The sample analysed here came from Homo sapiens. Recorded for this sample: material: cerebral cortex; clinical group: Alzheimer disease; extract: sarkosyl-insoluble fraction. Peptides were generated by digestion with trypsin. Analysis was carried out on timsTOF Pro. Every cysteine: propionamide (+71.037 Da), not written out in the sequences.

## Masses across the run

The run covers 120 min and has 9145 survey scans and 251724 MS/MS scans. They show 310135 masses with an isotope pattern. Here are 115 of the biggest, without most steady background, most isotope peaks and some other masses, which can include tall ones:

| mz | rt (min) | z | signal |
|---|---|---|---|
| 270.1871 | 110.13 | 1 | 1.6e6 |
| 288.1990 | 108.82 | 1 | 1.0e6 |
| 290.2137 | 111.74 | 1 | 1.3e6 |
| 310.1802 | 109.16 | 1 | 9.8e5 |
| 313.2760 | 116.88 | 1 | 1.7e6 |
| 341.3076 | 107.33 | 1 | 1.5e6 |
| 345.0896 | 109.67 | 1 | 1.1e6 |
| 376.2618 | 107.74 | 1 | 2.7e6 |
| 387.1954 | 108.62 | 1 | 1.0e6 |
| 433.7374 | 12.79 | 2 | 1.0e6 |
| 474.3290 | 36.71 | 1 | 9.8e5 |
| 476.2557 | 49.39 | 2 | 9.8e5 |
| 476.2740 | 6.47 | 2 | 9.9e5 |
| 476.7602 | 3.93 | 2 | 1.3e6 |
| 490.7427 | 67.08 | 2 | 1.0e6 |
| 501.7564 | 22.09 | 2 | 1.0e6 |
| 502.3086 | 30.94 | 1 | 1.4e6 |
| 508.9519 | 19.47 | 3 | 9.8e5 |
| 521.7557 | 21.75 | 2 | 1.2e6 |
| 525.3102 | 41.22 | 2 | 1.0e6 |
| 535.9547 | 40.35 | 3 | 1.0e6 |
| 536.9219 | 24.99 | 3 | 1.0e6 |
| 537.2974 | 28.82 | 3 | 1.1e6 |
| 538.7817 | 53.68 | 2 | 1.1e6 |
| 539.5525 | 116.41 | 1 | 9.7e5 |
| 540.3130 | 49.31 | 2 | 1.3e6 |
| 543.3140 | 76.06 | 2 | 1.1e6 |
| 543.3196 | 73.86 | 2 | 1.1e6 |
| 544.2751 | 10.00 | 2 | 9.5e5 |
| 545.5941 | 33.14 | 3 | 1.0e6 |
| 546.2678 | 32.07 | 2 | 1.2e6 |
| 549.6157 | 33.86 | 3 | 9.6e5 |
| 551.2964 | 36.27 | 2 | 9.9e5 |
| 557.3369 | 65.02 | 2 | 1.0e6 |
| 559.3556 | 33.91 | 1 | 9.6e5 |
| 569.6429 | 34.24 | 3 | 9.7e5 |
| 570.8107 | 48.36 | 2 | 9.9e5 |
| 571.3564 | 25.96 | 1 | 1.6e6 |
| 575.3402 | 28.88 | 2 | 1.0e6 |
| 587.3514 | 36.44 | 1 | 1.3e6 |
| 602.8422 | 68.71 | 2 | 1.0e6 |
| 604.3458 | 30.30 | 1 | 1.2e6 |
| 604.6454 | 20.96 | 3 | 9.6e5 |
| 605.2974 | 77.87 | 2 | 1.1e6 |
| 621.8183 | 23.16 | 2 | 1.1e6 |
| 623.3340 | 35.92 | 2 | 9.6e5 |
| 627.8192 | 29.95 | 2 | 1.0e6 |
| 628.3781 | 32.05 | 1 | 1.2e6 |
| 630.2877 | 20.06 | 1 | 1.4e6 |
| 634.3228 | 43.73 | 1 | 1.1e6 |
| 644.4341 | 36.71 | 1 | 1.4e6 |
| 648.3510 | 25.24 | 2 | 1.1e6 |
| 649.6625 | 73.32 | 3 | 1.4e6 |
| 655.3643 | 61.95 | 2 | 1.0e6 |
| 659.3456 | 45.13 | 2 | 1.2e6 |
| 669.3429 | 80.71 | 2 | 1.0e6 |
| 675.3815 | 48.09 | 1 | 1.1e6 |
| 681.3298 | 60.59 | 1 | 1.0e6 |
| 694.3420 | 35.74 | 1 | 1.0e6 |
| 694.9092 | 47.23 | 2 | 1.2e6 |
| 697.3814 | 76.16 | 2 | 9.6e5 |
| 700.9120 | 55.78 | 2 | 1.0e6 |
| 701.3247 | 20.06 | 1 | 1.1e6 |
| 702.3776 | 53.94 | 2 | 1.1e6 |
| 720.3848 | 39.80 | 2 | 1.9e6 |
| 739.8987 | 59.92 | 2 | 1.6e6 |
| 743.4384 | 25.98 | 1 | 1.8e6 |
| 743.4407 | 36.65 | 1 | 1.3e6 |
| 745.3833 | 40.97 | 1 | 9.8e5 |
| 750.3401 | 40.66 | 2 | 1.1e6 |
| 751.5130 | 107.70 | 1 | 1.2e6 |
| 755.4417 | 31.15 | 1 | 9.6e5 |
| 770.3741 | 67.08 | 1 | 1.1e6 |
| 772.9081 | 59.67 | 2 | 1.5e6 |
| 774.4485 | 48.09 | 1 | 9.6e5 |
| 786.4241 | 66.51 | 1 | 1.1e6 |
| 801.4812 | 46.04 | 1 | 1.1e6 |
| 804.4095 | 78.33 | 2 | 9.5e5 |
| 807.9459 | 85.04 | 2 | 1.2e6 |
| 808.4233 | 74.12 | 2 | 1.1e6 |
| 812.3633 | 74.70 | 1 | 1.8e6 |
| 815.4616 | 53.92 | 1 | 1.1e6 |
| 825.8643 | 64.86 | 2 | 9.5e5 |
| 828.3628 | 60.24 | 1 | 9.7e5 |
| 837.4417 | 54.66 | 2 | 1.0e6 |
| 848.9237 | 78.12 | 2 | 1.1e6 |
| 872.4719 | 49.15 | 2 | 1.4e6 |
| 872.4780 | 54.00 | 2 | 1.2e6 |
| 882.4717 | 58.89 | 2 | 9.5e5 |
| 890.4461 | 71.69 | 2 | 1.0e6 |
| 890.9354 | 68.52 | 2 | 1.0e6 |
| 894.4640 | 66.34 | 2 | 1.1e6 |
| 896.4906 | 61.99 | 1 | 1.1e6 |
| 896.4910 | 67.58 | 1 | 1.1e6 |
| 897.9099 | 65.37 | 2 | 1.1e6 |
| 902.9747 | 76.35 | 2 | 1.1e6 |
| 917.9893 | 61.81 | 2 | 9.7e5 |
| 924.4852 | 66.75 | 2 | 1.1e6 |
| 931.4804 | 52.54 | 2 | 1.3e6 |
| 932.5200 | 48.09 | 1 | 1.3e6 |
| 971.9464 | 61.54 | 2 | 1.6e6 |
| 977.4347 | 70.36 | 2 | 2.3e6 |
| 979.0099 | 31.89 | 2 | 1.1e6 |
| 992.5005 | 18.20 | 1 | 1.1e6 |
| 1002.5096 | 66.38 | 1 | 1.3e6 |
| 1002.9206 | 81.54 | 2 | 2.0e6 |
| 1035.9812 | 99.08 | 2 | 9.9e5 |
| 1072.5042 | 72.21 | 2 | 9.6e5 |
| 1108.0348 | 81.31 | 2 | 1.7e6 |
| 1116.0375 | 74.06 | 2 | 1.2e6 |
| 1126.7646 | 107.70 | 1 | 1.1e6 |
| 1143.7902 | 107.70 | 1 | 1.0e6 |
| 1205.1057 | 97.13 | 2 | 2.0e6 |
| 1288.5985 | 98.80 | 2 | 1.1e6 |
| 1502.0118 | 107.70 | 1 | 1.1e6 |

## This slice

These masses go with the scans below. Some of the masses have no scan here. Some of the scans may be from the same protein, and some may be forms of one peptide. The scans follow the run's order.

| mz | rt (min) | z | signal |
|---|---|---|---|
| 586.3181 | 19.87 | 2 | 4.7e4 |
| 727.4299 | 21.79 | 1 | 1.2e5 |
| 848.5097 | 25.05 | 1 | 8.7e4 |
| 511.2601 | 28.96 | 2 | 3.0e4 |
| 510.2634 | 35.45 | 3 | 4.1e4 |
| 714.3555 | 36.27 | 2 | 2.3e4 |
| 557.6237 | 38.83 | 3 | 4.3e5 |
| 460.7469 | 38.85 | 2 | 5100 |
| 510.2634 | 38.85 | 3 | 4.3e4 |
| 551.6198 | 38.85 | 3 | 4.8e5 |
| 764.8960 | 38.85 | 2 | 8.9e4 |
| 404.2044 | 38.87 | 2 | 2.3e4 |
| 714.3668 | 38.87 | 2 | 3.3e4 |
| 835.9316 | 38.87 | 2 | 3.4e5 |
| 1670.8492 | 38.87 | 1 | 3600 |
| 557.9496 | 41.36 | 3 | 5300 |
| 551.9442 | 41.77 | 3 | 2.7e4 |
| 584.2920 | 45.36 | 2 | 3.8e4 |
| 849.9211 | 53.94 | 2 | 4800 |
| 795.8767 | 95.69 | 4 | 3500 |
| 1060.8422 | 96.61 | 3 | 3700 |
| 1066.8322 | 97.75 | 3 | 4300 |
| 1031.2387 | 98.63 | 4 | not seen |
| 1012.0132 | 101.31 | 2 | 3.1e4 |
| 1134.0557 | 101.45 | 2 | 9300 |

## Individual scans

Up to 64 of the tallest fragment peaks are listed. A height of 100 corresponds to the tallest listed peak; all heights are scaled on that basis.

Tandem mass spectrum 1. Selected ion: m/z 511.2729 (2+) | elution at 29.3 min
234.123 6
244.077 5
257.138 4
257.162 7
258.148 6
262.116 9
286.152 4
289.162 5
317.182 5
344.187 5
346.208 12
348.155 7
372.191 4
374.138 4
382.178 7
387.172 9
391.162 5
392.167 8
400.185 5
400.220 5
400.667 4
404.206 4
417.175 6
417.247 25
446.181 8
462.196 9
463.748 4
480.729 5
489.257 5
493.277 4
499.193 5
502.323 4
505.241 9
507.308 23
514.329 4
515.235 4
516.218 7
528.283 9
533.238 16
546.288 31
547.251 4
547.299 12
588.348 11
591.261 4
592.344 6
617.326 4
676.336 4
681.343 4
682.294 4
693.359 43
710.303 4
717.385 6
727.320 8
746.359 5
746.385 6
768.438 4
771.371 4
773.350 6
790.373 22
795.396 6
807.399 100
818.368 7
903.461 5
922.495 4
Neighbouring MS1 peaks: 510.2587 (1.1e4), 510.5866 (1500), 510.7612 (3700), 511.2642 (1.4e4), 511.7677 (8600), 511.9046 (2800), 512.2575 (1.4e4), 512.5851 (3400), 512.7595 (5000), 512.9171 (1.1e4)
Interpreted peaks:
y3+	346.21
y4+	417.25
y5+	546.29
y6+	693.36
y7+	807.40
y7++	404.21
b6+	676.34
y2-H2O+	257.16
y2-NH3+	258.15
y4-NH3+	400.22
y5-H2O+	528.28
y7-NH3+	790.37
y8-NH3+	903.46
internal FEA	348.16
internal NFE	391.16
internal EAAQ	400.19
Leading candidate: TLNFEAAQK
Confidence: very strong
Protein: Versican core protein (VCAN, P13611)

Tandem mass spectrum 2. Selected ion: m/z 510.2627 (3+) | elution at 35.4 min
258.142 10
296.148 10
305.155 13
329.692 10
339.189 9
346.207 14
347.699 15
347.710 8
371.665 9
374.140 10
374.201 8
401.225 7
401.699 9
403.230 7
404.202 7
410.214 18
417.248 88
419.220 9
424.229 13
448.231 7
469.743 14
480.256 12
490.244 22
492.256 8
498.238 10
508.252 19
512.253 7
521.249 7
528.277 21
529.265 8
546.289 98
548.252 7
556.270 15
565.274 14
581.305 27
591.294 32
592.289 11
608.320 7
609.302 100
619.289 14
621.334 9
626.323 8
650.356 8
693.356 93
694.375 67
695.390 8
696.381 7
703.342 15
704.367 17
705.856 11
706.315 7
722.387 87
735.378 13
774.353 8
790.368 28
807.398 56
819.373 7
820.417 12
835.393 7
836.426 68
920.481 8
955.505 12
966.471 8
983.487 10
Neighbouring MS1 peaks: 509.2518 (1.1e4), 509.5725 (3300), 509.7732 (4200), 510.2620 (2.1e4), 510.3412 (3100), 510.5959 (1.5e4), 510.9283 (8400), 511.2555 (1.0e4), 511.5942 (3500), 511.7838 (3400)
Relative to scan 1, the neutral mass is about 507.24 Da heavier. Recurring here: scan 1's y3+, y4+, y5+, y6+, y7+ and y7++.
Interpreted peaks:
y3+	346.21
y4+	417.25
y5+	546.29
y6+	693.36
y7+	807.40
y7++	404.20
y8+	920.48
b4+	508.25
b5+	609.30
b5++	305.16
b6+	722.39
b7+	836.43
b8+	983.49
b8++	492.26
b10++	592.29
y2-NH3+	258.14
y5-H2O+	528.28
y5-NH3+	529.27
y7-NH3+	790.37
y12-NH3++	705.86
b4-H2O+	490.24
b5-H2O+	591.29
b5-H2O++	296.15
b6-H2O+	704.37
b8-NH3+	966.47
b9-NH3++	548.25
b11-NH3++	619.29
a4+	480.26
a5+	581.31
a8+	955.51
Leading candidate: TSRYTLNFEAAQK
Confidence: very strong
Protein: Versican core protein (VCAN, P13611)

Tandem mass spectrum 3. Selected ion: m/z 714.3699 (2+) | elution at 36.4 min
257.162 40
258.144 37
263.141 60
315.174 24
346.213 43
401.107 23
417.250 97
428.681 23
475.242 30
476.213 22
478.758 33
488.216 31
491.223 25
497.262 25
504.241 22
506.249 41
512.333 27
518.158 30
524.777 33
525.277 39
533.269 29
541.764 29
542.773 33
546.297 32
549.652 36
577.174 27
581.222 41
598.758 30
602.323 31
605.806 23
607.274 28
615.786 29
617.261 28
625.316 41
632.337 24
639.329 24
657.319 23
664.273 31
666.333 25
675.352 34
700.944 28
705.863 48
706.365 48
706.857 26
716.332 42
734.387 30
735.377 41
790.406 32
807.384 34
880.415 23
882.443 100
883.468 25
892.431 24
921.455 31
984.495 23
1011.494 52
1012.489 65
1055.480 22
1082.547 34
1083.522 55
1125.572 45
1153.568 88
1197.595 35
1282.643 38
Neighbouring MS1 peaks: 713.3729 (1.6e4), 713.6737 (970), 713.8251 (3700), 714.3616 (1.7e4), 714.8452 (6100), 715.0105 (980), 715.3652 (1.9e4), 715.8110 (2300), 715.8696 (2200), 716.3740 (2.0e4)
Relative to scan 2, this peptide measures about 101.04 Da lighter. Recurring here: scan 2's y3+, y4+, y5+ and y7+. Moved by the same mass, divided by the ion's charge: scan 2's b7+ to 735.38 (b6+ here), b8+ to 882.44 (b7+ here), b10++ to 541.76 (b9++ here).
Interpreted peaks:
y3+	346.21
y4+	417.25
y5+	546.30
y7+	807.38
b6+	735.38
b7+	882.44
b8+	1011.49
b8++	506.25
b9+	1082.55
b9++	541.76
b10+	1153.57
y2-H2O+	257.16
y2-NH3+	258.14
y6-H2O+	675.35
b4-NH3+	491.22
a10+	1125.57
parent-NH3++	705.86
parent-NH3++ 13C	706.37
b8+ 13C	1012.49
Leading candidate: SRYTLNFEAAQK
Confidence: very strong
Protein: Versican core protein (VCAN, P13611)

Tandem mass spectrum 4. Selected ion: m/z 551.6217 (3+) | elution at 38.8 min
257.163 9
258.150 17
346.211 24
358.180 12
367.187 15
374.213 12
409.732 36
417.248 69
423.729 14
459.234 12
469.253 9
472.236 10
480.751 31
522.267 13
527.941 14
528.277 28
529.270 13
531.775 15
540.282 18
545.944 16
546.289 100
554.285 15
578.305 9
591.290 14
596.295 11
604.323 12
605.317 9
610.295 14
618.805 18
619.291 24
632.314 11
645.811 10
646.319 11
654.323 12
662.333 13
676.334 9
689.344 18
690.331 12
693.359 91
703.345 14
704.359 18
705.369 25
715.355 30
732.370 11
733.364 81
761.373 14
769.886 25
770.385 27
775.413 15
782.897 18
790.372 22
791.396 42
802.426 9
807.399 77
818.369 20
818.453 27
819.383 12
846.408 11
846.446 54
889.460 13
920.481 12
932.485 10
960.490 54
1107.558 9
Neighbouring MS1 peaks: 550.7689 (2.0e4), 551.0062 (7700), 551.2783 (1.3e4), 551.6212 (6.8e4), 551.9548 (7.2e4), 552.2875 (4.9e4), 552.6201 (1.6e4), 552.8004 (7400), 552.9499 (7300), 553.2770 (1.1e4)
Compared with scan 2, the neutral mass is about 124.08 Da heavier. Recurring here: scan 2's y3+, y4+, y5+, y6+, y7+ and y8+. Moved by the same mass, divided by the ion's charge: scan 2's b4+ to 632.31 (b6+ here), b5+ to 733.36 (b7+ here), b5++ to 367.19 (b7++ here), b6+ to 846.45 (b8+ here), b7+ to 960.49 (b9+ here).
Interpreted peaks:
y3+	346.21
y4+	417.25
y5+	546.29
y6+	693.36
y7+	807.40
y8+	920.48
y12++	705.37
y14++	791.40
y14+++	527.94
b5+	469.25
b6+	632.31
b7+	733.36
b7++	367.19
b8+	846.45
b8++	423.73
b9+	960.49
b9++	480.75
b10+	1107.56
b10++	554.29
b11++	618.81
b12++	654.32
y2-H2O+	257.16
y2-NH3+	258.15
y5-H2O+	528.28
y5-NH3+	529.27
y6-NH3+	676.33
y7-NH3+	790.37
y11-NH3++	662.33
y14-NH3++	782.90
b7-H2O+	715.36
b7-H2O++	358.18
b9-NH3++	472.24
b11-NH3++	610.30
b12-NH3++	645.81
a6+	604.32
a8+	818.45
parent-NH3+++	545.94
Leading candidate: AATS(-18.01)RYTLNFEAAQK
Confidence: moderate
Alternative assignments: AAT(-18.01)SRYTLNFEAAQK, very weak
Positional isomers that this scan does not fully resolve.
Protein: Versican core protein (VCAN, P13611)

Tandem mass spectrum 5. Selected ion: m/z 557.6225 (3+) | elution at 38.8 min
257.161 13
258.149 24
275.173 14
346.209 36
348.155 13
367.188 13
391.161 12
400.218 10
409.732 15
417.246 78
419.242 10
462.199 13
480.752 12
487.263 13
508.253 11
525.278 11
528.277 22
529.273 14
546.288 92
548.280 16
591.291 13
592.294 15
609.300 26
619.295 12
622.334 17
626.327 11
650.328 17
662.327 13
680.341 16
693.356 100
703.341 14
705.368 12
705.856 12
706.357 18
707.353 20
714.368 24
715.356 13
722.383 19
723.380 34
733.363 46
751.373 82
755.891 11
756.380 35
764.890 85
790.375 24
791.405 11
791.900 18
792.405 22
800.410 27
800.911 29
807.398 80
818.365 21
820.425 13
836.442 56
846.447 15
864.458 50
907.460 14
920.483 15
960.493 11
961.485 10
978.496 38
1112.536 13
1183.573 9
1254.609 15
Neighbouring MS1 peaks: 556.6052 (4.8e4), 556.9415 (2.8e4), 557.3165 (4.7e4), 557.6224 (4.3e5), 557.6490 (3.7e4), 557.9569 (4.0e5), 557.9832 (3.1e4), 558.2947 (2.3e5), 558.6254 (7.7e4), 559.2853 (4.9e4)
Against scan 2, this peptide measures about 142.08 Da heavier. The peaks in common include scan 2's y3+, y4+, y5+, y6+, y7+ and y8+. Shifted by that mass: scan 2's b4+ to 650.33 (b6+ here), b5+ to 751.37 (b7+ here), b6+ to 864.46 (b8+ here), b7+ to 978.50 (b9+ here).
Interpreted peaks:
y2+	275.17
y3+	346.21
y4+	417.25
y5+	546.29
y6+	693.36
y7+	807.40
y8+	920.48
y12++	714.37
y13++	764.89
y14++	800.41
b5+	487.26
b6+	650.33
b7+	751.37
b8+	864.46
b9+	978.50
b11+	1254.61
y2-H2O+	257.16
y4-NH3+	400.22
y5-H2O+	528.28
y7-NH3+	790.38
y12-H2O++	705.37
y12-NH3++	705.86
y13-H2O++	755.89
y13-NH3++	756.38
y14-H2O++	791.41
y14-NH3++	791.90
b7-H2O+	733.36
b7-H2O++	367.19
b8-H2O+	846.45
b9-H2O+	960.49
b9-H2O++	480.75
b11-NH3++	619.30
a6+	622.33
a7+	723.38
internal FEA	348.16
internal NFE	391.16
internal NFEA	462.20
internal TSRY	508.25
y12-NH3++ 13C	706.36
y14-NH3++ 13C	792.41
y14++ 13C	800.91
Leading candidate: AATSRYTLNFEAAQK
Confidence: very strong
Protein: Versican core protein (VCAN, P13611)

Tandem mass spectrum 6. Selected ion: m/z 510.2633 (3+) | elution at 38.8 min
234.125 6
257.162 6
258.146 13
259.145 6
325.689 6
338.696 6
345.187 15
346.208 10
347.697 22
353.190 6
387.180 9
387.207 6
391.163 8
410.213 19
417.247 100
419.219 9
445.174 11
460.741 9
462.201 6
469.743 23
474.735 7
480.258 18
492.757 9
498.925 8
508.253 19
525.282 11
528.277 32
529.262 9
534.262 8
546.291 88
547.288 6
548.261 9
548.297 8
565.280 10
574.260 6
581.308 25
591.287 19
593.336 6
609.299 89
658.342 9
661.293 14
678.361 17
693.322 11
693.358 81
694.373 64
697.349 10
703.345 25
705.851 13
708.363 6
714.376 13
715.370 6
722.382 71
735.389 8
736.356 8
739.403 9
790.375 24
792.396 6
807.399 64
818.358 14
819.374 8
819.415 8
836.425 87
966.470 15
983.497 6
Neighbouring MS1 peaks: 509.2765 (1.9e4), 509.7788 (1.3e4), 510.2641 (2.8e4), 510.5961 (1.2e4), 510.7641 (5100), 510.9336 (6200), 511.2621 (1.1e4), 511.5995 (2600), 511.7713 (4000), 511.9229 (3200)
The same precursor as scan 2, but 3 min later. The peaks in common include that scan's b6+, b7+, b8+, y3+, y4+, y5+, y6+ and y7+.
Interpreted peaks:
y3+	346.21
y4+	417.25
y5+	546.29
y6+	693.36
y7+	807.40
y8++	460.74
y12++	714.38
b3+	345.19
b4+	508.25
b5+	609.30
b6+	722.38
b7+	836.43
b8+	983.50
y2-H2O+	257.16
y2-NH3+	258.15
y5-H2O+	528.28
y5-NH3+	529.26
y7-NH3+	790.38
y12-NH3++	705.85
b5-H2O+	591.29
b8-NH3+	966.47
b9-NH3++	548.26
a4+	480.26
a5+	581.31
internal NFE	391.16
internal NFEA	462.20
Leading candidate: TSRYTLNFEAAQK
Confidence: very strong
Protein: Versican core protein (VCAN, P13611)

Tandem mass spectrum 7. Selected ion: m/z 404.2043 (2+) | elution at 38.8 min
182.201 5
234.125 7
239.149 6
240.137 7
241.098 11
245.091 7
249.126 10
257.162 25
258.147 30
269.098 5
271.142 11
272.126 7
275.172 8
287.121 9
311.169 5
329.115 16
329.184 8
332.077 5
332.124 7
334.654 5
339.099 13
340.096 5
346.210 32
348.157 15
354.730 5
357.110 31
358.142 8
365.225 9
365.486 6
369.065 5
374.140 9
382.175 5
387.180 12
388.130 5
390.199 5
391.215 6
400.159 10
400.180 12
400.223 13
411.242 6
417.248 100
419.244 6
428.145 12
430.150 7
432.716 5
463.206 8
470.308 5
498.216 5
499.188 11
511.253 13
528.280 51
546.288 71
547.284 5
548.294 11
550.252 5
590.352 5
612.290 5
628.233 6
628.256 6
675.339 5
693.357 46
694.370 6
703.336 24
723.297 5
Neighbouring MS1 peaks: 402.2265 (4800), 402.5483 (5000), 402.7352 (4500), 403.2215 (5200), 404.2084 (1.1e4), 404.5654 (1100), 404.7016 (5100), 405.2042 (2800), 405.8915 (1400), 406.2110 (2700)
Relative to scan 1, the neutral mass is about 214.14 Da lighter. Shared peaks include that scan's y3+, y4+, y5+ and y6+.
Interpreted peaks:
y2+	275.17
y3+	346.21
y4+	417.25
y5+	546.29
y6+	693.36
y2-H2O+	257.16
y2-NH3+	258.15
y3-NH3+	329.18
y4-NH3+	400.22
y5-H2O+	528.28
y6-H2O+	675.34
b2-NH3+	245.09
b3-NH3+	374.14
a2+	234.13
internal AAQ	271.14
internal EAA	272.13
internal FEA	348.16
Leading candidate: NFEAAQK
Confidence: very strong
Protein: Versican core protein (VCAN, P13611)

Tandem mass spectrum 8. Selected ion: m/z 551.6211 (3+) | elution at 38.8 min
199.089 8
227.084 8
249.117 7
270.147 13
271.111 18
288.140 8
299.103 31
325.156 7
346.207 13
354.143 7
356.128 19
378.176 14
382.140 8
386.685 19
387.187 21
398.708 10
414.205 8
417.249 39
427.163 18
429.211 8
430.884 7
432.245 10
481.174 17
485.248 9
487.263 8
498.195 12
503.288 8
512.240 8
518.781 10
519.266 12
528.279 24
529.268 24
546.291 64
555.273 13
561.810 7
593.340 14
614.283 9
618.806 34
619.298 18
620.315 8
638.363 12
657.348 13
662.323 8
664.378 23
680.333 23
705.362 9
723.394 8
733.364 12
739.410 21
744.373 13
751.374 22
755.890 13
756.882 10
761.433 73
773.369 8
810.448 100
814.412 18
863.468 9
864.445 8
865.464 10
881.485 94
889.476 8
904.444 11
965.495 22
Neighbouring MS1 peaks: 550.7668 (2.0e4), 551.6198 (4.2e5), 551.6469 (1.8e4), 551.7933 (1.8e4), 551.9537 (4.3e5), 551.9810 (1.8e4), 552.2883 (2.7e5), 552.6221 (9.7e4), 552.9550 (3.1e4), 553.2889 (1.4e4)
Compared with scan 5, the neutral mass is about 18.00 Da lighter. Shared peaks include that scan's b5+, b7+, y3+ and y4+. Moved by the same mass, divided by the ion's charge: that scan's y5+ to 528.28, y12++ to 705.36, y13++ to 755.89.
Interpreted peaks:
y3+	346.21
y4+	417.25
y5+	528.28
y12++	705.36
y13++	755.89
b5+	487.26
b7+	751.37
b11++	618.81
y7-NH3++	386.69
b7-H2O+	733.36
Leading candidate: AATSRYTLNFE(-18.01)AAQK
Confidence: weak
Alternative assignments: AATSRYT(-18.01)LNFEAAQK, very weak
Positional isomers that this scan does not fully resolve.
Protein: Versican core protein (VCAN, P13611), if the peptide is right

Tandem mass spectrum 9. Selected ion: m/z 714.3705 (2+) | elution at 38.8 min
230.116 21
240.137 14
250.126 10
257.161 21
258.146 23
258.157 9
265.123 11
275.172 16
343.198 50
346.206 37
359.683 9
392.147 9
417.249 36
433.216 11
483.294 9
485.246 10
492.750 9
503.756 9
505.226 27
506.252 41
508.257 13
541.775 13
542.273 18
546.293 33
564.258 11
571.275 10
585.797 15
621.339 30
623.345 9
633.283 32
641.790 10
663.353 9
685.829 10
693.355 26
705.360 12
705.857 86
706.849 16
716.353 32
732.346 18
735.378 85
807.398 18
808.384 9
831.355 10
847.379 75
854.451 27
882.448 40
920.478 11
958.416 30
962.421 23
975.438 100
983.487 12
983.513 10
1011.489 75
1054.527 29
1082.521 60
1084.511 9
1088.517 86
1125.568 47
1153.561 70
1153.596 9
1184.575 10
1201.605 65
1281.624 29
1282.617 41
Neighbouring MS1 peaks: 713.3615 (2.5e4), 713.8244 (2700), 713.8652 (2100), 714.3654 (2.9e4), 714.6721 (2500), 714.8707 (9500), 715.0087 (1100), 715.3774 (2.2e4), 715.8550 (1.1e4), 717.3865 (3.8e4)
The same precursor as scan 3, but 2 min later. The peaks in common include that scan's b8+, b8++, b9++, b10+, y3+, y4+, y5+ and y7+.
Interpreted peaks:
y2+	275.17
y3+	346.21
y4+	417.25
y5+	546.29
y6+	693.36
y7+	807.40
y8+	920.48
y10+	1184.58
b4+	508.26
b5+	621.34
b6+	735.38
b7+	882.45
b8+	1011.49
b8++	506.25
b9+	1082.52
b9++	541.78
b10+	1153.56
b11+	1281.62
y2-H2O+	257.16
y2-NH3+	258.15
b6-NH3++	359.68
b7-NH3++	433.22
a7+	854.45
a9+	1054.53
a10+	1125.57
parent-H2O++	705.36
parent-NH3++	705.86
b9++ 13C	542.27
b11+ 13C	1282.62
Leading candidate: SRYTLNFEAAQK
Confidence: very strong
Protein: Versican core protein (VCAN, P13611)

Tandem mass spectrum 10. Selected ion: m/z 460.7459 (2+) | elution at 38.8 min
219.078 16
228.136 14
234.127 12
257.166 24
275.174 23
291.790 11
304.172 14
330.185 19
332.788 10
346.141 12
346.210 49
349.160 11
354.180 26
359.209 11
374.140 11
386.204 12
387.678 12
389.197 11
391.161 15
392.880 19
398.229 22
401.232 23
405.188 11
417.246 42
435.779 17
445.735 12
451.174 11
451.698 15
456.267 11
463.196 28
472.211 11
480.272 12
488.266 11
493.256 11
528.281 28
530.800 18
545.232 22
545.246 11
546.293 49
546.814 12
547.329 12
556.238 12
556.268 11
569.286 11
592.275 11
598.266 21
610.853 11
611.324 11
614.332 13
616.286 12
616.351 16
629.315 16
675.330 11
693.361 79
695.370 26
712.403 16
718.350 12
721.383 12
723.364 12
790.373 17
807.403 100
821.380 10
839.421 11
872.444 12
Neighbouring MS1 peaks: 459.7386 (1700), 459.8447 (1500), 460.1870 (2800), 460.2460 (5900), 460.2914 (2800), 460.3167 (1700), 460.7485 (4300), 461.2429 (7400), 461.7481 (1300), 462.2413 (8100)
Compared with scan 1, this peptide measures about 101.05 Da lighter. Recurring here: scan 1's y3+, y4+, y5+, y6+ and y7+.
Interpreted peaks:
y2+	275.17
y3+	346.21
y4+	417.25
y5+	546.29
y6+	693.36
y7+	807.40
b2+	228.14
y5-H2O+	528.28
y7-NH3+	790.37
internal NFE	391.16
Leading candidate: LNFEAAQK
Confidence: very strong
Protein: Versican core protein (VCAN, P13611)

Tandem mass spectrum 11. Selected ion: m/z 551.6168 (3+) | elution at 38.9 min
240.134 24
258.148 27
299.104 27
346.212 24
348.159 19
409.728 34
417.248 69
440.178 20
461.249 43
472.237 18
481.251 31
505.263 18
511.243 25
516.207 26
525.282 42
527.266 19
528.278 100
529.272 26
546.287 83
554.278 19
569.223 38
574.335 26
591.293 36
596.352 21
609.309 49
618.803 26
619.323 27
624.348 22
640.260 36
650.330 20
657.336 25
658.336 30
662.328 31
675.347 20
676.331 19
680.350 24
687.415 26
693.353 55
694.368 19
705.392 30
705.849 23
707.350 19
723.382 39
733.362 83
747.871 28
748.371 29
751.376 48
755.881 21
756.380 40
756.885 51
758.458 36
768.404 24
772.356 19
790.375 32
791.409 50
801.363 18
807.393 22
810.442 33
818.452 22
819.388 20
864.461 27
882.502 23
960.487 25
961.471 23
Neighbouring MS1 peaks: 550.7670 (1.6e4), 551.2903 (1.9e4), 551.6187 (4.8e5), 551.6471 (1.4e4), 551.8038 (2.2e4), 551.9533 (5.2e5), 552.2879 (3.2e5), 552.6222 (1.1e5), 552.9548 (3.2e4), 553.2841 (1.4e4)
Interpreted peaks:
y3+	346.21
y4+	417.25
y5+	546.29
y6+	693.35
y7+	807.39
y13++	755.88
y14++	791.41
b6+	650.33
b7+	733.36
b9+	960.49
b10++	554.28
b11++	618.80
y2-NH3+	258.15
y5-H2O+	528.28
y6-H2O+	675.35
y6-NH3+	676.33
y7-NH3+	790.38
b9-NH3++	472.24
Leading candidate: AATSRYT(-18.01)LNFEAAQK
Confidence: weak
Alternative assignments: AAT(-18.01)SRYTLNFEAAQK, very weak; AATS(-18.01)RYTLNFEAAQK, very weak
Positional isomers that this scan does not fully resolve.
Protein: Versican core protein (VCAN, P13611), if the peptide is right

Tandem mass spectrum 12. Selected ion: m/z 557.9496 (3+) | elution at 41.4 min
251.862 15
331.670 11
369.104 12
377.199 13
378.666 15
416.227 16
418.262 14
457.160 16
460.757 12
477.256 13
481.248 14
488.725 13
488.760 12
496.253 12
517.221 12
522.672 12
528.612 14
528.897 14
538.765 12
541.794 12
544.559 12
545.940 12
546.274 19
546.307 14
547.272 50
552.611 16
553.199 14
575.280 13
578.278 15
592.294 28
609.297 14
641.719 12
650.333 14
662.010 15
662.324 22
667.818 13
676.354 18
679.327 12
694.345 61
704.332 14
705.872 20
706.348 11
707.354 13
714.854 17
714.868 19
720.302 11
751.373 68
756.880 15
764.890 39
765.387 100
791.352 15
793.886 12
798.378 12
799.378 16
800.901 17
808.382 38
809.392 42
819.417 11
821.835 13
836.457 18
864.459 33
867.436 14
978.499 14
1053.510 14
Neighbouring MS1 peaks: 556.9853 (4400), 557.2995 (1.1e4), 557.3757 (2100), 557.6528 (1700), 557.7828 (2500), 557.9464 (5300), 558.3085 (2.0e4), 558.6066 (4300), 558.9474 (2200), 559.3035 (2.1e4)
Compared with scan 5, this peptide measures about 0.98 Da heavier. The peaks in common include scan 5's b6+, b7+, b8+ and b9+. Moved by the same mass, divided by the ion's charge: that scan's y5+ to 547.27, y6+ to 694.35, y7+ to 808.38, y12++ to 714.85, y13++ to 765.39.
Interpreted peaks:
y5+	547.27
y6+	694.35
y7+	808.38
y12++	714.85
y13++	765.39
y14++	800.90
b6+	650.33
b7+	751.37
b8+	864.46
b9+	978.50
y7-NH3+	791.35
y12-NH3++	706.35
a8+	836.46
internal ATSR	416.23
Leading candidate: AATSRYTLNFEAAQ(+0.98)K
Confidence: strong
Protein: Versican core protein (VCAN, P13611)

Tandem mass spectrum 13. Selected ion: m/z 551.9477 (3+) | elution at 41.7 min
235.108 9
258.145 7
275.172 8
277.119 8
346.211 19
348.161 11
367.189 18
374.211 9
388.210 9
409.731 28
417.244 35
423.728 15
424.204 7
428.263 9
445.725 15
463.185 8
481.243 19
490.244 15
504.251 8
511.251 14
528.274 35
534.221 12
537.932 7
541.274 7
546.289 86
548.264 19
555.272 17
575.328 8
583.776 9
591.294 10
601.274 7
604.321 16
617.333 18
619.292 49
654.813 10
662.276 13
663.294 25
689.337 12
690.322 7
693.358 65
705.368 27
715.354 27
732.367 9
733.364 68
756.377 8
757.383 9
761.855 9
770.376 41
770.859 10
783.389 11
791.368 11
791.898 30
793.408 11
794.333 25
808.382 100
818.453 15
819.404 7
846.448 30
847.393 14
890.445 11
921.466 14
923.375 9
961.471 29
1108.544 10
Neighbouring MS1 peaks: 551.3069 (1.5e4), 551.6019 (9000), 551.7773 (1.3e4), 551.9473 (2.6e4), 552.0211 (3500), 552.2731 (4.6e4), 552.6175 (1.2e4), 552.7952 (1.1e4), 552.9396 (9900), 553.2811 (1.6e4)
Compared with scan 5, this peptide measures about 17.02 Da lighter. Recurring here: scan 5's y2+, y3+, y4+, y5+ and y6+. Moved by the same mass, divided by the ion's charge: that scan's b9+ to 961.47, y13++ to 756.38, y14++ to 791.90.
Interpreted peaks:
y2+	275.17
y3+	346.21
y4+	417.24
y5+	546.29
y6+	693.36
y13++	756.38
y14++	791.90
b9+	961.47
b9++	481.24
b10+	1108.54
b11++	619.29
b12++	654.81
b13++	690.32
y2-NH3+	258.15
y5-H2O+	528.27
y14-NH3++	783.39
b7-H2O+	733.36
b7-H2O++	367.19
b8-H2O+	846.45
b8-H2O++	423.73
internal FE	277.12
Leading candidate: AATSRYTLN(-17.03)FEAAQK
Confidence: moderate
Protein: Versican core protein (VCAN, P13611), if the peptide is right

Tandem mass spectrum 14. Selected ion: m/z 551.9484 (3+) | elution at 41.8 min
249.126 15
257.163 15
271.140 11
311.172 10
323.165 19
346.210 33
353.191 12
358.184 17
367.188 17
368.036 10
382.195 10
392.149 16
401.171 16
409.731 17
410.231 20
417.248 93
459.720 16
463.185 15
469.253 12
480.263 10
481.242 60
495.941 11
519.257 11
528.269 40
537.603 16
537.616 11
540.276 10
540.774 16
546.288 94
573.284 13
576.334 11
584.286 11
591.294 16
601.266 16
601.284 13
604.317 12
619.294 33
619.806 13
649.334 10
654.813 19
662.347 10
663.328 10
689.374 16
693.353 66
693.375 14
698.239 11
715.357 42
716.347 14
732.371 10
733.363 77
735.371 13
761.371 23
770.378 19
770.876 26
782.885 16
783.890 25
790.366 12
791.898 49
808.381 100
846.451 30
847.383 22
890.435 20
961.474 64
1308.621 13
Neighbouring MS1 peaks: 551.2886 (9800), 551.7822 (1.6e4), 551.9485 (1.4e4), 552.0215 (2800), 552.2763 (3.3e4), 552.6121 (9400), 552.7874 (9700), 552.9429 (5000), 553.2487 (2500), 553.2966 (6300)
Relative to scan 5, the neutral mass is about 17.02 Da lighter. Shared peaks include scan 5's y3+, y4+, y5+ and y6+. Shifted by that mass, divided by the ion's charge: scan 5's b9+ to 961.47, y7+ to 790.37, y14++ to 791.90.
Interpreted peaks:
y3+	346.21
y4+	417.25
y5+	546.29
y6+	693.35
y7+	790.37
y10++	584.29
y11++	662.35
y14++	791.90
b9+	961.47
b9++	481.24
b11++	619.29
b12+	1308.62
b12++	654.81
y2-H2O+	257.16
y5-H2O+	528.27
y14-H2O++	782.89
b5-H2O+	469.25
b7-H2O+	733.36
b7-H2O++	367.19
b8-H2O+	846.45
internal AAQ	271.14
Leading candidate: AATSRYTLN(-17.03)FEAAQK
Confidence: moderate
Protein: Versican core protein (VCAN, P13611), if the peptide is right

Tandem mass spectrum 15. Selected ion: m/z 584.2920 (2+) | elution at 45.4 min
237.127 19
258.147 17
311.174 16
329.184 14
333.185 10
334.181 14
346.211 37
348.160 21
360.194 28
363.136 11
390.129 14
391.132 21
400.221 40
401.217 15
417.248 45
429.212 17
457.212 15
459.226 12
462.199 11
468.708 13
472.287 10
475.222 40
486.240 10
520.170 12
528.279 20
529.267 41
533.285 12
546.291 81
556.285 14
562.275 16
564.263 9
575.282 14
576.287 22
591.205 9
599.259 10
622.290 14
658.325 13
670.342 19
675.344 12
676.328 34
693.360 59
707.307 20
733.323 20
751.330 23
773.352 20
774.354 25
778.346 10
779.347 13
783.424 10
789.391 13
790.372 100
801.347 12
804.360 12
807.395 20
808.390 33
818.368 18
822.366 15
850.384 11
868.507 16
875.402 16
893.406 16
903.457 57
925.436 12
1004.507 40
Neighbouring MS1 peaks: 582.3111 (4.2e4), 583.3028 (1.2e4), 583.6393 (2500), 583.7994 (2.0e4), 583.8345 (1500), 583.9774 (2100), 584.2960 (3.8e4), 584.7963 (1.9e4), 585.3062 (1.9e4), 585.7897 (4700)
Compared with scan 1, this peptide measures about 146.04 Da heavier. Shared peaks include scan 1's y3+, y4+, y5+ and y6+. Moved by the same mass: scan 1's b6+ to 822.37 (b7+ here).
Interpreted peaks:
y3+	346.21
y4+	417.25
y5+	546.29
y6+	693.36
y7+	790.37
y8+	903.46
y9+	1004.51
b4+	475.22
b5+	622.29
b6+	751.33
b7+	822.37
b8+	893.41
y2-NH3+	258.15
y3-NH3+	329.18
y4-NH3+	400.22
y5-H2O+	528.28
y5-NH3+	529.27
y6-H2O+	675.34
y6-NH3+	676.33
y7-NH3+	773.35
b3-H2O+	360.19
b4-H2O+	457.21
b6-H2O+	733.32
b7-H2O+	804.36
b8-H2O+	875.40
a2+	237.13
parent-H2O++	575.28
internal FEA	348.16
internal TLN(-17.03)F	459.23
Leading candidate: YTLN(-17.03)FEAAQK
Confidence: moderate
Protein: Versican core protein (VCAN, P13611), if the peptide is right

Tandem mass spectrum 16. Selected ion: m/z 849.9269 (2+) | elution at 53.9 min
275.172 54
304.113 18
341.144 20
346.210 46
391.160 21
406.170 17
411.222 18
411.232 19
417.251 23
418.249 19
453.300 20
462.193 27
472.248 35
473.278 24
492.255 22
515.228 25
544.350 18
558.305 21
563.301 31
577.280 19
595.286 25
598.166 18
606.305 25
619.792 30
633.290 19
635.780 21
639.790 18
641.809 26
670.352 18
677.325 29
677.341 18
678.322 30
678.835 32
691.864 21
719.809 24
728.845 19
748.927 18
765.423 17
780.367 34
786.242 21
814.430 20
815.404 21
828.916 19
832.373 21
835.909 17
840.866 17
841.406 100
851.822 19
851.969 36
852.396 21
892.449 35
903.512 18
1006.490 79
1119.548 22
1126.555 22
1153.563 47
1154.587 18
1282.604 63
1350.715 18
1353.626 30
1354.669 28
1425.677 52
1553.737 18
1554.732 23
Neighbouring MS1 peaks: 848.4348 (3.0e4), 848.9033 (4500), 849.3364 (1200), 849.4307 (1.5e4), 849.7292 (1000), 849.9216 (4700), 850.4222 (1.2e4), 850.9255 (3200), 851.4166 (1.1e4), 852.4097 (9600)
Interpreted peaks:
y2+	275.17
y3+	346.21
y4+	417.25
b6+	678.32
b8+	892.45
b9+	1006.49
b10+	1153.56
b10++	577.28
b11+	1282.60
b11++	641.81
b12+	1353.63
b12++	677.33
b4-H2O+	341.14
b11-NH3++	633.29
parent-NH3++	841.41
internal NFE	391.16
Leading candidate: AATS(+27.99)RYTLNFEAAQK
Confidence: very weak
Alternative assignments: (+27.99)-AATSRYTLNFEAAQK, very weak; AAT(+27.99)SRYTLNFEAAQK, very weak
Positional isomers that this scan does not fully resolve.
Protein: Versican core protein (VCAN, P13611), if the peptide is right

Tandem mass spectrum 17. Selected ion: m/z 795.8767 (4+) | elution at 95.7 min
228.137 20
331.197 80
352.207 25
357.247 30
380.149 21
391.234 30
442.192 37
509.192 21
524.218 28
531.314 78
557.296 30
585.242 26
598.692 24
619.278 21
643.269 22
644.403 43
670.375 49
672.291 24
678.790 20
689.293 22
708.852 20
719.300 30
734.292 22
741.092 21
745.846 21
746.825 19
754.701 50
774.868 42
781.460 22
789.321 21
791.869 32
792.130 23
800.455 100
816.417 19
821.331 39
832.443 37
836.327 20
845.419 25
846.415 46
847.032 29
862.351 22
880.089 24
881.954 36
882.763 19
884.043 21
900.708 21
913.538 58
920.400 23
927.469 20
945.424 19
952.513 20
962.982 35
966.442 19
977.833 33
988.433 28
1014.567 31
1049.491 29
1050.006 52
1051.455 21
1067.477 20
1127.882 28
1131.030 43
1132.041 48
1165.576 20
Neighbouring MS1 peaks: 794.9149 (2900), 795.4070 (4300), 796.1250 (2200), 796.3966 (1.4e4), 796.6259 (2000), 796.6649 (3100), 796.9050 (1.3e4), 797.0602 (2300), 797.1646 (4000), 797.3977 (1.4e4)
Interpreted peaks:
y3+	331.20
y5+	531.31
y6+	644.40
y7+	781.46
y7++	391.23
y18++	1049.49
y19++	1131.03
y22+++	880.09
b4+	442.19
b7+	821.33
b8+	920.40
b22+++	884.04
Leading candidate: SPQETYDVYCYVD(-18.01)HLDGDVFHLTVPSK
Confidence: very weak
Alternative assignments: SPQETYDVYCYVDHLD(-18.01)GDVFHLTVPSK, very weak; SPQETYDVYCYVDHLDGD(-18.01)VFHLTVPSK, very weak
Positional isomers that this scan does not fully resolve.
Protein: Versican core protein (VCAN, P13611), if the peptide is right

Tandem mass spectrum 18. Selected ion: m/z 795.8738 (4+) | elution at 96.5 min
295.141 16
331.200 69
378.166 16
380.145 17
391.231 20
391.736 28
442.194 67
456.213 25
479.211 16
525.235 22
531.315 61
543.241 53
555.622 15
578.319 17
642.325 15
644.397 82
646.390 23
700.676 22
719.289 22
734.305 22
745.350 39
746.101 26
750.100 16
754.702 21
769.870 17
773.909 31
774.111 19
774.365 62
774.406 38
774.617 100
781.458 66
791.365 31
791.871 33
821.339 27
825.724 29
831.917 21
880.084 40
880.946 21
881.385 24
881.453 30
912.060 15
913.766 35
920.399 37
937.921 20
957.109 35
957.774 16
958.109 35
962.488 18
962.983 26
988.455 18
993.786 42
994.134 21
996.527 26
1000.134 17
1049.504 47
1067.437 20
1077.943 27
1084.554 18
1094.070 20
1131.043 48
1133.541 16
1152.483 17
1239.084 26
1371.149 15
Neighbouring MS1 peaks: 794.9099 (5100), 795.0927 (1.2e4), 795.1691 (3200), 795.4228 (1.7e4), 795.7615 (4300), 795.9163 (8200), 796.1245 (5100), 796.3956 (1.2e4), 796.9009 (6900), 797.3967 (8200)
Interpreted peaks:
y3+	331.20
y5+	531.32
y6+	644.40
y7+	781.46
y7++	391.23
y14++	773.91
y16++	880.95
y17++	962.49
y18++	1049.50
y19++	1131.04
y21+++	825.72
y22+++	880.08
y23+++	913.77
y26++++	774.11
b4+	442.19
b5+	543.24
b7+	821.34
b8+	920.40
b3-H2O+	295.14
b5-H2O+	525.24
parent-H2O++++	791.37
internal YDV	378.17
internal TYD	380.15
internal PQET	456.21
internal TYDV	479.21
internal PQETYD	734.31
y26++++ 13C	774.37
y14++ 13C	774.41
y26++++ 13C2	774.62
y16++ 13C	881.45
y17++ 13C	962.98
Leading candidate: SPQETYDVYCYVDHLD(-18.01)GDVFHLTVPSK
Confidence: weak
Alternative assignments: SPQETYDVYCYVDHLDGD(-18.01)VFHLTVPSK, weak; SPQETYDVYCYVD(-18.01)HLDGDVFHLTVPSK, very weak
Positional isomers that this scan does not fully resolve.
Protein: Versican core protein (VCAN, P13611)

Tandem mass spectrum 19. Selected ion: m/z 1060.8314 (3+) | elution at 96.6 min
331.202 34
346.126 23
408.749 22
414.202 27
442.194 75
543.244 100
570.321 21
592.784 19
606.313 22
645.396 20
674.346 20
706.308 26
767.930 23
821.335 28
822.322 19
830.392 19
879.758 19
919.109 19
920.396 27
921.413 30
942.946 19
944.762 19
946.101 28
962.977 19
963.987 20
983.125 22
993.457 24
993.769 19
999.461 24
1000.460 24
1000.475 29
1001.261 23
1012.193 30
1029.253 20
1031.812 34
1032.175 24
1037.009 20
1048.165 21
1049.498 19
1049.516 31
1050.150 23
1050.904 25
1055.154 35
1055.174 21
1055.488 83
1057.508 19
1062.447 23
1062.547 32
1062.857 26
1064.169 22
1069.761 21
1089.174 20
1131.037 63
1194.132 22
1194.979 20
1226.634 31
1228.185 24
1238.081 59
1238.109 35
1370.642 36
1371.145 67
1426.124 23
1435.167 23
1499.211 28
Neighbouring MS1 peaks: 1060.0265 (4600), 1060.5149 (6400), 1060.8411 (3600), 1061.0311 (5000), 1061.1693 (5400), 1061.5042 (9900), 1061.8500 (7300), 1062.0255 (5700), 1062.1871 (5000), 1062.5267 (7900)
Interpreted peaks:
y3+	331.20
y18++	1049.50
y19++	1131.04
y21++	1238.08
y25+++	999.46
y26+++	1031.81
b4+	442.19
b5+	543.24
b6+	706.31
b7+	821.34
b8+	920.40
a4+	414.20
parent-NH3+++	1055.15
parent-NH3+++ 13C	1055.49
Leading candidate: SPQETYDVYCYVDHLDGDVFHLT(-18.01)VPSK
Confidence: very weak
Alternative assignments: SPQETYDVYCYVDHLD(-18.01)GDVFHLTVPSK, very weak; SPQETYDVYCYVD(-18.01)HLDGDVFHLTVPSK, very weak; SPQETYDVYCYVDHLDGD(-18.01)VFHLTVPSK, very weak
Positional isomers that this scan does not fully resolve.
Protein: Versican core protein (VCAN, P13611), if the peptide is right

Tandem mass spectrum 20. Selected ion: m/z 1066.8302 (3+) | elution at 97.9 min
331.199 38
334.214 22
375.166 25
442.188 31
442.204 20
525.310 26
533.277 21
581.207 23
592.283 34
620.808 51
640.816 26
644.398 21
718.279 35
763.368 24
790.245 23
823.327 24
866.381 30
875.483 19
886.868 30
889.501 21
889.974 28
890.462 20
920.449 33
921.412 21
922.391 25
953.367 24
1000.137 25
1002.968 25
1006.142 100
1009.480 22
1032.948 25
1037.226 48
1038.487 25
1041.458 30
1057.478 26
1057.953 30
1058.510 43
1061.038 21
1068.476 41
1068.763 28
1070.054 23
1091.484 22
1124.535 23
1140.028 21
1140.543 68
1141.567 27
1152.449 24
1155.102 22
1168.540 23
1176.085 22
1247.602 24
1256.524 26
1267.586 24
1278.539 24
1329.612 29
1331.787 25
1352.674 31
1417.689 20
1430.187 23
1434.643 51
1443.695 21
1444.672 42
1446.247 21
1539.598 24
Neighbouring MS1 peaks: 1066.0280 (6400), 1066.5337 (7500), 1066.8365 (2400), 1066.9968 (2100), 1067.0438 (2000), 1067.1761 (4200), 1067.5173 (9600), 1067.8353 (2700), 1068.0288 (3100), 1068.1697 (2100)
Interpreted peaks:
y3+	331.20
y6+	644.40
y16++	889.97
y18++	1058.51
y19++	1140.03
y24++	1443.70
b4+	442.19
b24++	1434.64
Leading candidate: SPQETYDVYCYVDHLDGDVFHLTVPSK
Confidence: strong
Protein: Versican core protein (VCAN, P13611)

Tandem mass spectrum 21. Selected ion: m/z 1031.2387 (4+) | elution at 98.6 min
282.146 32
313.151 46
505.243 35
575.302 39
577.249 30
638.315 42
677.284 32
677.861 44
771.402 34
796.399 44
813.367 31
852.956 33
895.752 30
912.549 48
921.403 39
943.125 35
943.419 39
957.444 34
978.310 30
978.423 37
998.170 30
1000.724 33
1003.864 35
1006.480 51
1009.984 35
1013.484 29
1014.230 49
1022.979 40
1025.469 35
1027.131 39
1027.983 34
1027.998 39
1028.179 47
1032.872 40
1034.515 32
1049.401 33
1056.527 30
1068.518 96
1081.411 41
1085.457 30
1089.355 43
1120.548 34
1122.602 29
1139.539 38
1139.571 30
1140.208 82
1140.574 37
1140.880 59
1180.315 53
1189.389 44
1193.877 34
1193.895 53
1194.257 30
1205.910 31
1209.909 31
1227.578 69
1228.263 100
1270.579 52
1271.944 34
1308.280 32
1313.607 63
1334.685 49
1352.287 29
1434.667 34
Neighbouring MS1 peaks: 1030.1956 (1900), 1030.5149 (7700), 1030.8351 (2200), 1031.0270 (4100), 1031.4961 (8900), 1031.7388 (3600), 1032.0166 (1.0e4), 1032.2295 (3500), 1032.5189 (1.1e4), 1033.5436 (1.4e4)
Interpreted peaks:
y15++	852.96
y29+++	1139.54
y30+++	1193.90
y31+++	1227.58
y32+++	1270.58
b3+	313.15
b24++	1434.67
y10-H2O+	1139.57
y10-NH3+	1140.57
Leading candidate: SPQETYDVYCYVDHLDGDVFHLTVPSKFTFEEAAK
Confidence: weak
Protein: Versican core protein (VCAN, P13611), if the peptide is right

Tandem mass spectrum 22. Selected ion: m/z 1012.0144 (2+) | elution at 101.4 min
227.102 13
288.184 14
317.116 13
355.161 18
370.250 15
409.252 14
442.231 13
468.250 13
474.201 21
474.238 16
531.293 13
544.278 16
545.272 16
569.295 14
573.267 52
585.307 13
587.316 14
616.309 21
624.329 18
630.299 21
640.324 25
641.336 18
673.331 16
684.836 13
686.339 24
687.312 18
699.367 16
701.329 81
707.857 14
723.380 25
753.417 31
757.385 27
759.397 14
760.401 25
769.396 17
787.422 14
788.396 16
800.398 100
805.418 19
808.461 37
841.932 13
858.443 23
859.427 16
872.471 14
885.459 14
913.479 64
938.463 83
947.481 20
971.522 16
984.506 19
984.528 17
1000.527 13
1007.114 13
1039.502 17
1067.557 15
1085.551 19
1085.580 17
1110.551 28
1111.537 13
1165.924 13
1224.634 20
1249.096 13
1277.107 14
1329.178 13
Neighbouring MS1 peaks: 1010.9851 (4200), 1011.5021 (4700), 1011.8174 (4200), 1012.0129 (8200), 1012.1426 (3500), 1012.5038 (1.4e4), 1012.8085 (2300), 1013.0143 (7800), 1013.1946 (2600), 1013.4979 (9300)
Interpreted peaks:
y8+	938.46
y9+	1039.50
y10+	1110.55
b4+	474.20
b5+	573.27
b6+	630.30
b7+	701.33
b8+	800.40
b9+	913.48
b10+	984.53
b11+	1085.58
b11-H2O+	1067.56
a5+	545.27
a7+	673.33
internal PEQ	355.16
Leading candidate: ACLDVGAVIATPEQLFAAY
Confidence: strong
Protein: Versican core protein (VCAN, P13611)

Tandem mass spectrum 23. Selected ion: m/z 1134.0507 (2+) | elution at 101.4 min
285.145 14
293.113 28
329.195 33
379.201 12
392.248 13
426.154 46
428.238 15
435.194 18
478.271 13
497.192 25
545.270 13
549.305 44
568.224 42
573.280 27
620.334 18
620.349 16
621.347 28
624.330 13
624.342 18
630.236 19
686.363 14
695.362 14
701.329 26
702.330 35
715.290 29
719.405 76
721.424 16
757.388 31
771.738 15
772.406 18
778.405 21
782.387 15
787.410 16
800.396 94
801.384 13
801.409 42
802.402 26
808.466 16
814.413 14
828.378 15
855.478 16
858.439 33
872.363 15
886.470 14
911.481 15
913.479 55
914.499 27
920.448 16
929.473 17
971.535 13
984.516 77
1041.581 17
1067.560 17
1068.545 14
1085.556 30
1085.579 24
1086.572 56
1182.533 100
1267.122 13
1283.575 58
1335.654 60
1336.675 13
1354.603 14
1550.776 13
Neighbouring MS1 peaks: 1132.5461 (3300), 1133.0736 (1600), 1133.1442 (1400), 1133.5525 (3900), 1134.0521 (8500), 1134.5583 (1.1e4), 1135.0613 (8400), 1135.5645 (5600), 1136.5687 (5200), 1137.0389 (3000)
Compared with scan 22, this peptide measures about 244.07 Da heavier. Shared peaks include scan 22's b7+, b8+, b9+, b10+ and b11+. Moved by the same mass: that scan's y8+ to 1182.53 (y10+ here), y9+ to 1283.58 (y11+ here), y10+ to 1354.60 (y12+ here).
Interpreted peaks:
y3+	426.15
y4+	497.19
y5+	568.22
y6+	715.29
y7+	828.38
y10+	1182.53
y11+	1283.58
y12+	1354.60
b7+	701.33
b8+	800.40
b9+	913.48
b10+	984.52
b11+	1085.56
b8-H2O+	782.39
b11-H2O+	1067.56
a8+	772.41
Leading candidate: ACLDVGAVIATPEQLFAAYED
Confidence: very strong
Protein: Versican core protein (VCAN, P13611)

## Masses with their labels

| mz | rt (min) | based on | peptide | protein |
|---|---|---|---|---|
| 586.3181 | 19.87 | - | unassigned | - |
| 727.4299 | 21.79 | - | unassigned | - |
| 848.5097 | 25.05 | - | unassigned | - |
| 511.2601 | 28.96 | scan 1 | TLNFEAAQK | VCAN |
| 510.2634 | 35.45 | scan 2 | TSRYTLNFEAAQK | VCAN |
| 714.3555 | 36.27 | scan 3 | SRYTLNFEAAQK | VCAN |
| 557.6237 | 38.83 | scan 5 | AATSRYTLNFEAAQK | VCAN |
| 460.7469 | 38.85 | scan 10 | LNFEAAQK | VCAN |
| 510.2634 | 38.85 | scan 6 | TSRYTLNFEAAQK | VCAN |
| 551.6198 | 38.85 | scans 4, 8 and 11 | AATS(-18.01)RYTLNFEAAQK (site uncertain) | VCAN |
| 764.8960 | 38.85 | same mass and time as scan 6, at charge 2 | TSRYTLNFEAAQK | VCAN |
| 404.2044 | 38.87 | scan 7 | NFEAAQK | VCAN |
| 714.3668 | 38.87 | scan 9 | SRYTLNFEAAQK | VCAN |
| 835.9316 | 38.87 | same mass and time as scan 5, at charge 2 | AATSRYTLNFEAAQK | VCAN |
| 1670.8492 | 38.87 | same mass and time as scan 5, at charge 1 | AATSRYTLNFEAAQK | VCAN |
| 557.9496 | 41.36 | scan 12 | AATSRYTLNFEAAQ(+0.98)K | VCAN |
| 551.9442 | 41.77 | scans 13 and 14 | AATSRYTLN(-17.03)FEAAQK (uncertain) | VCAN, if the peptide is right |
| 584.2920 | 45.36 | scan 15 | YTLN(-17.03)FEAAQK (uncertain) | VCAN, if the peptide is right |
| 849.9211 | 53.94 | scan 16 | AATS(+27.99)RYTLNFEAAQK (only a guess) | VCAN, if the peptide is right |
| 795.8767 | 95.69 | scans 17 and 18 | SPQETYDVYCYVDHLD(-18.01)GDVFHLTVPSK (site uncertain) | VCAN |
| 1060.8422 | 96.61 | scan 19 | SPQETYDVYCYVDHLDGDVFHLT(-18.01)VPSK (only a guess) | VCAN, if the peptide is right |
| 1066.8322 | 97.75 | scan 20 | SPQETYDVYCYVDHLDGDVFHLTVPSK | VCAN |
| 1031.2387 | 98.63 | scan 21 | SPQETYDVYCYVDHLDGDVFHLTVPSKFTFEEAAK (uncertain) | VCAN, if the peptide is right |
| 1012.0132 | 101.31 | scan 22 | ACLDVGAVIATPEQLFAAY | VCAN |
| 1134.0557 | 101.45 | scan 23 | ACLDVGAVIATPEQLFAAYED | VCAN |

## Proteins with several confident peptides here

- Scans 1, 2, 3, 4, 5, 6, 7, 9, 10, 12, 18, 20, 22 and 23: 9 peptides of Versican core protein (VCAN, P13611). These scans cover residues 156-191 and 234-260 of its 3396 residues. Scans 8, 11, 13, 14, 15, 16, 17, 19 and 21 may belong here too.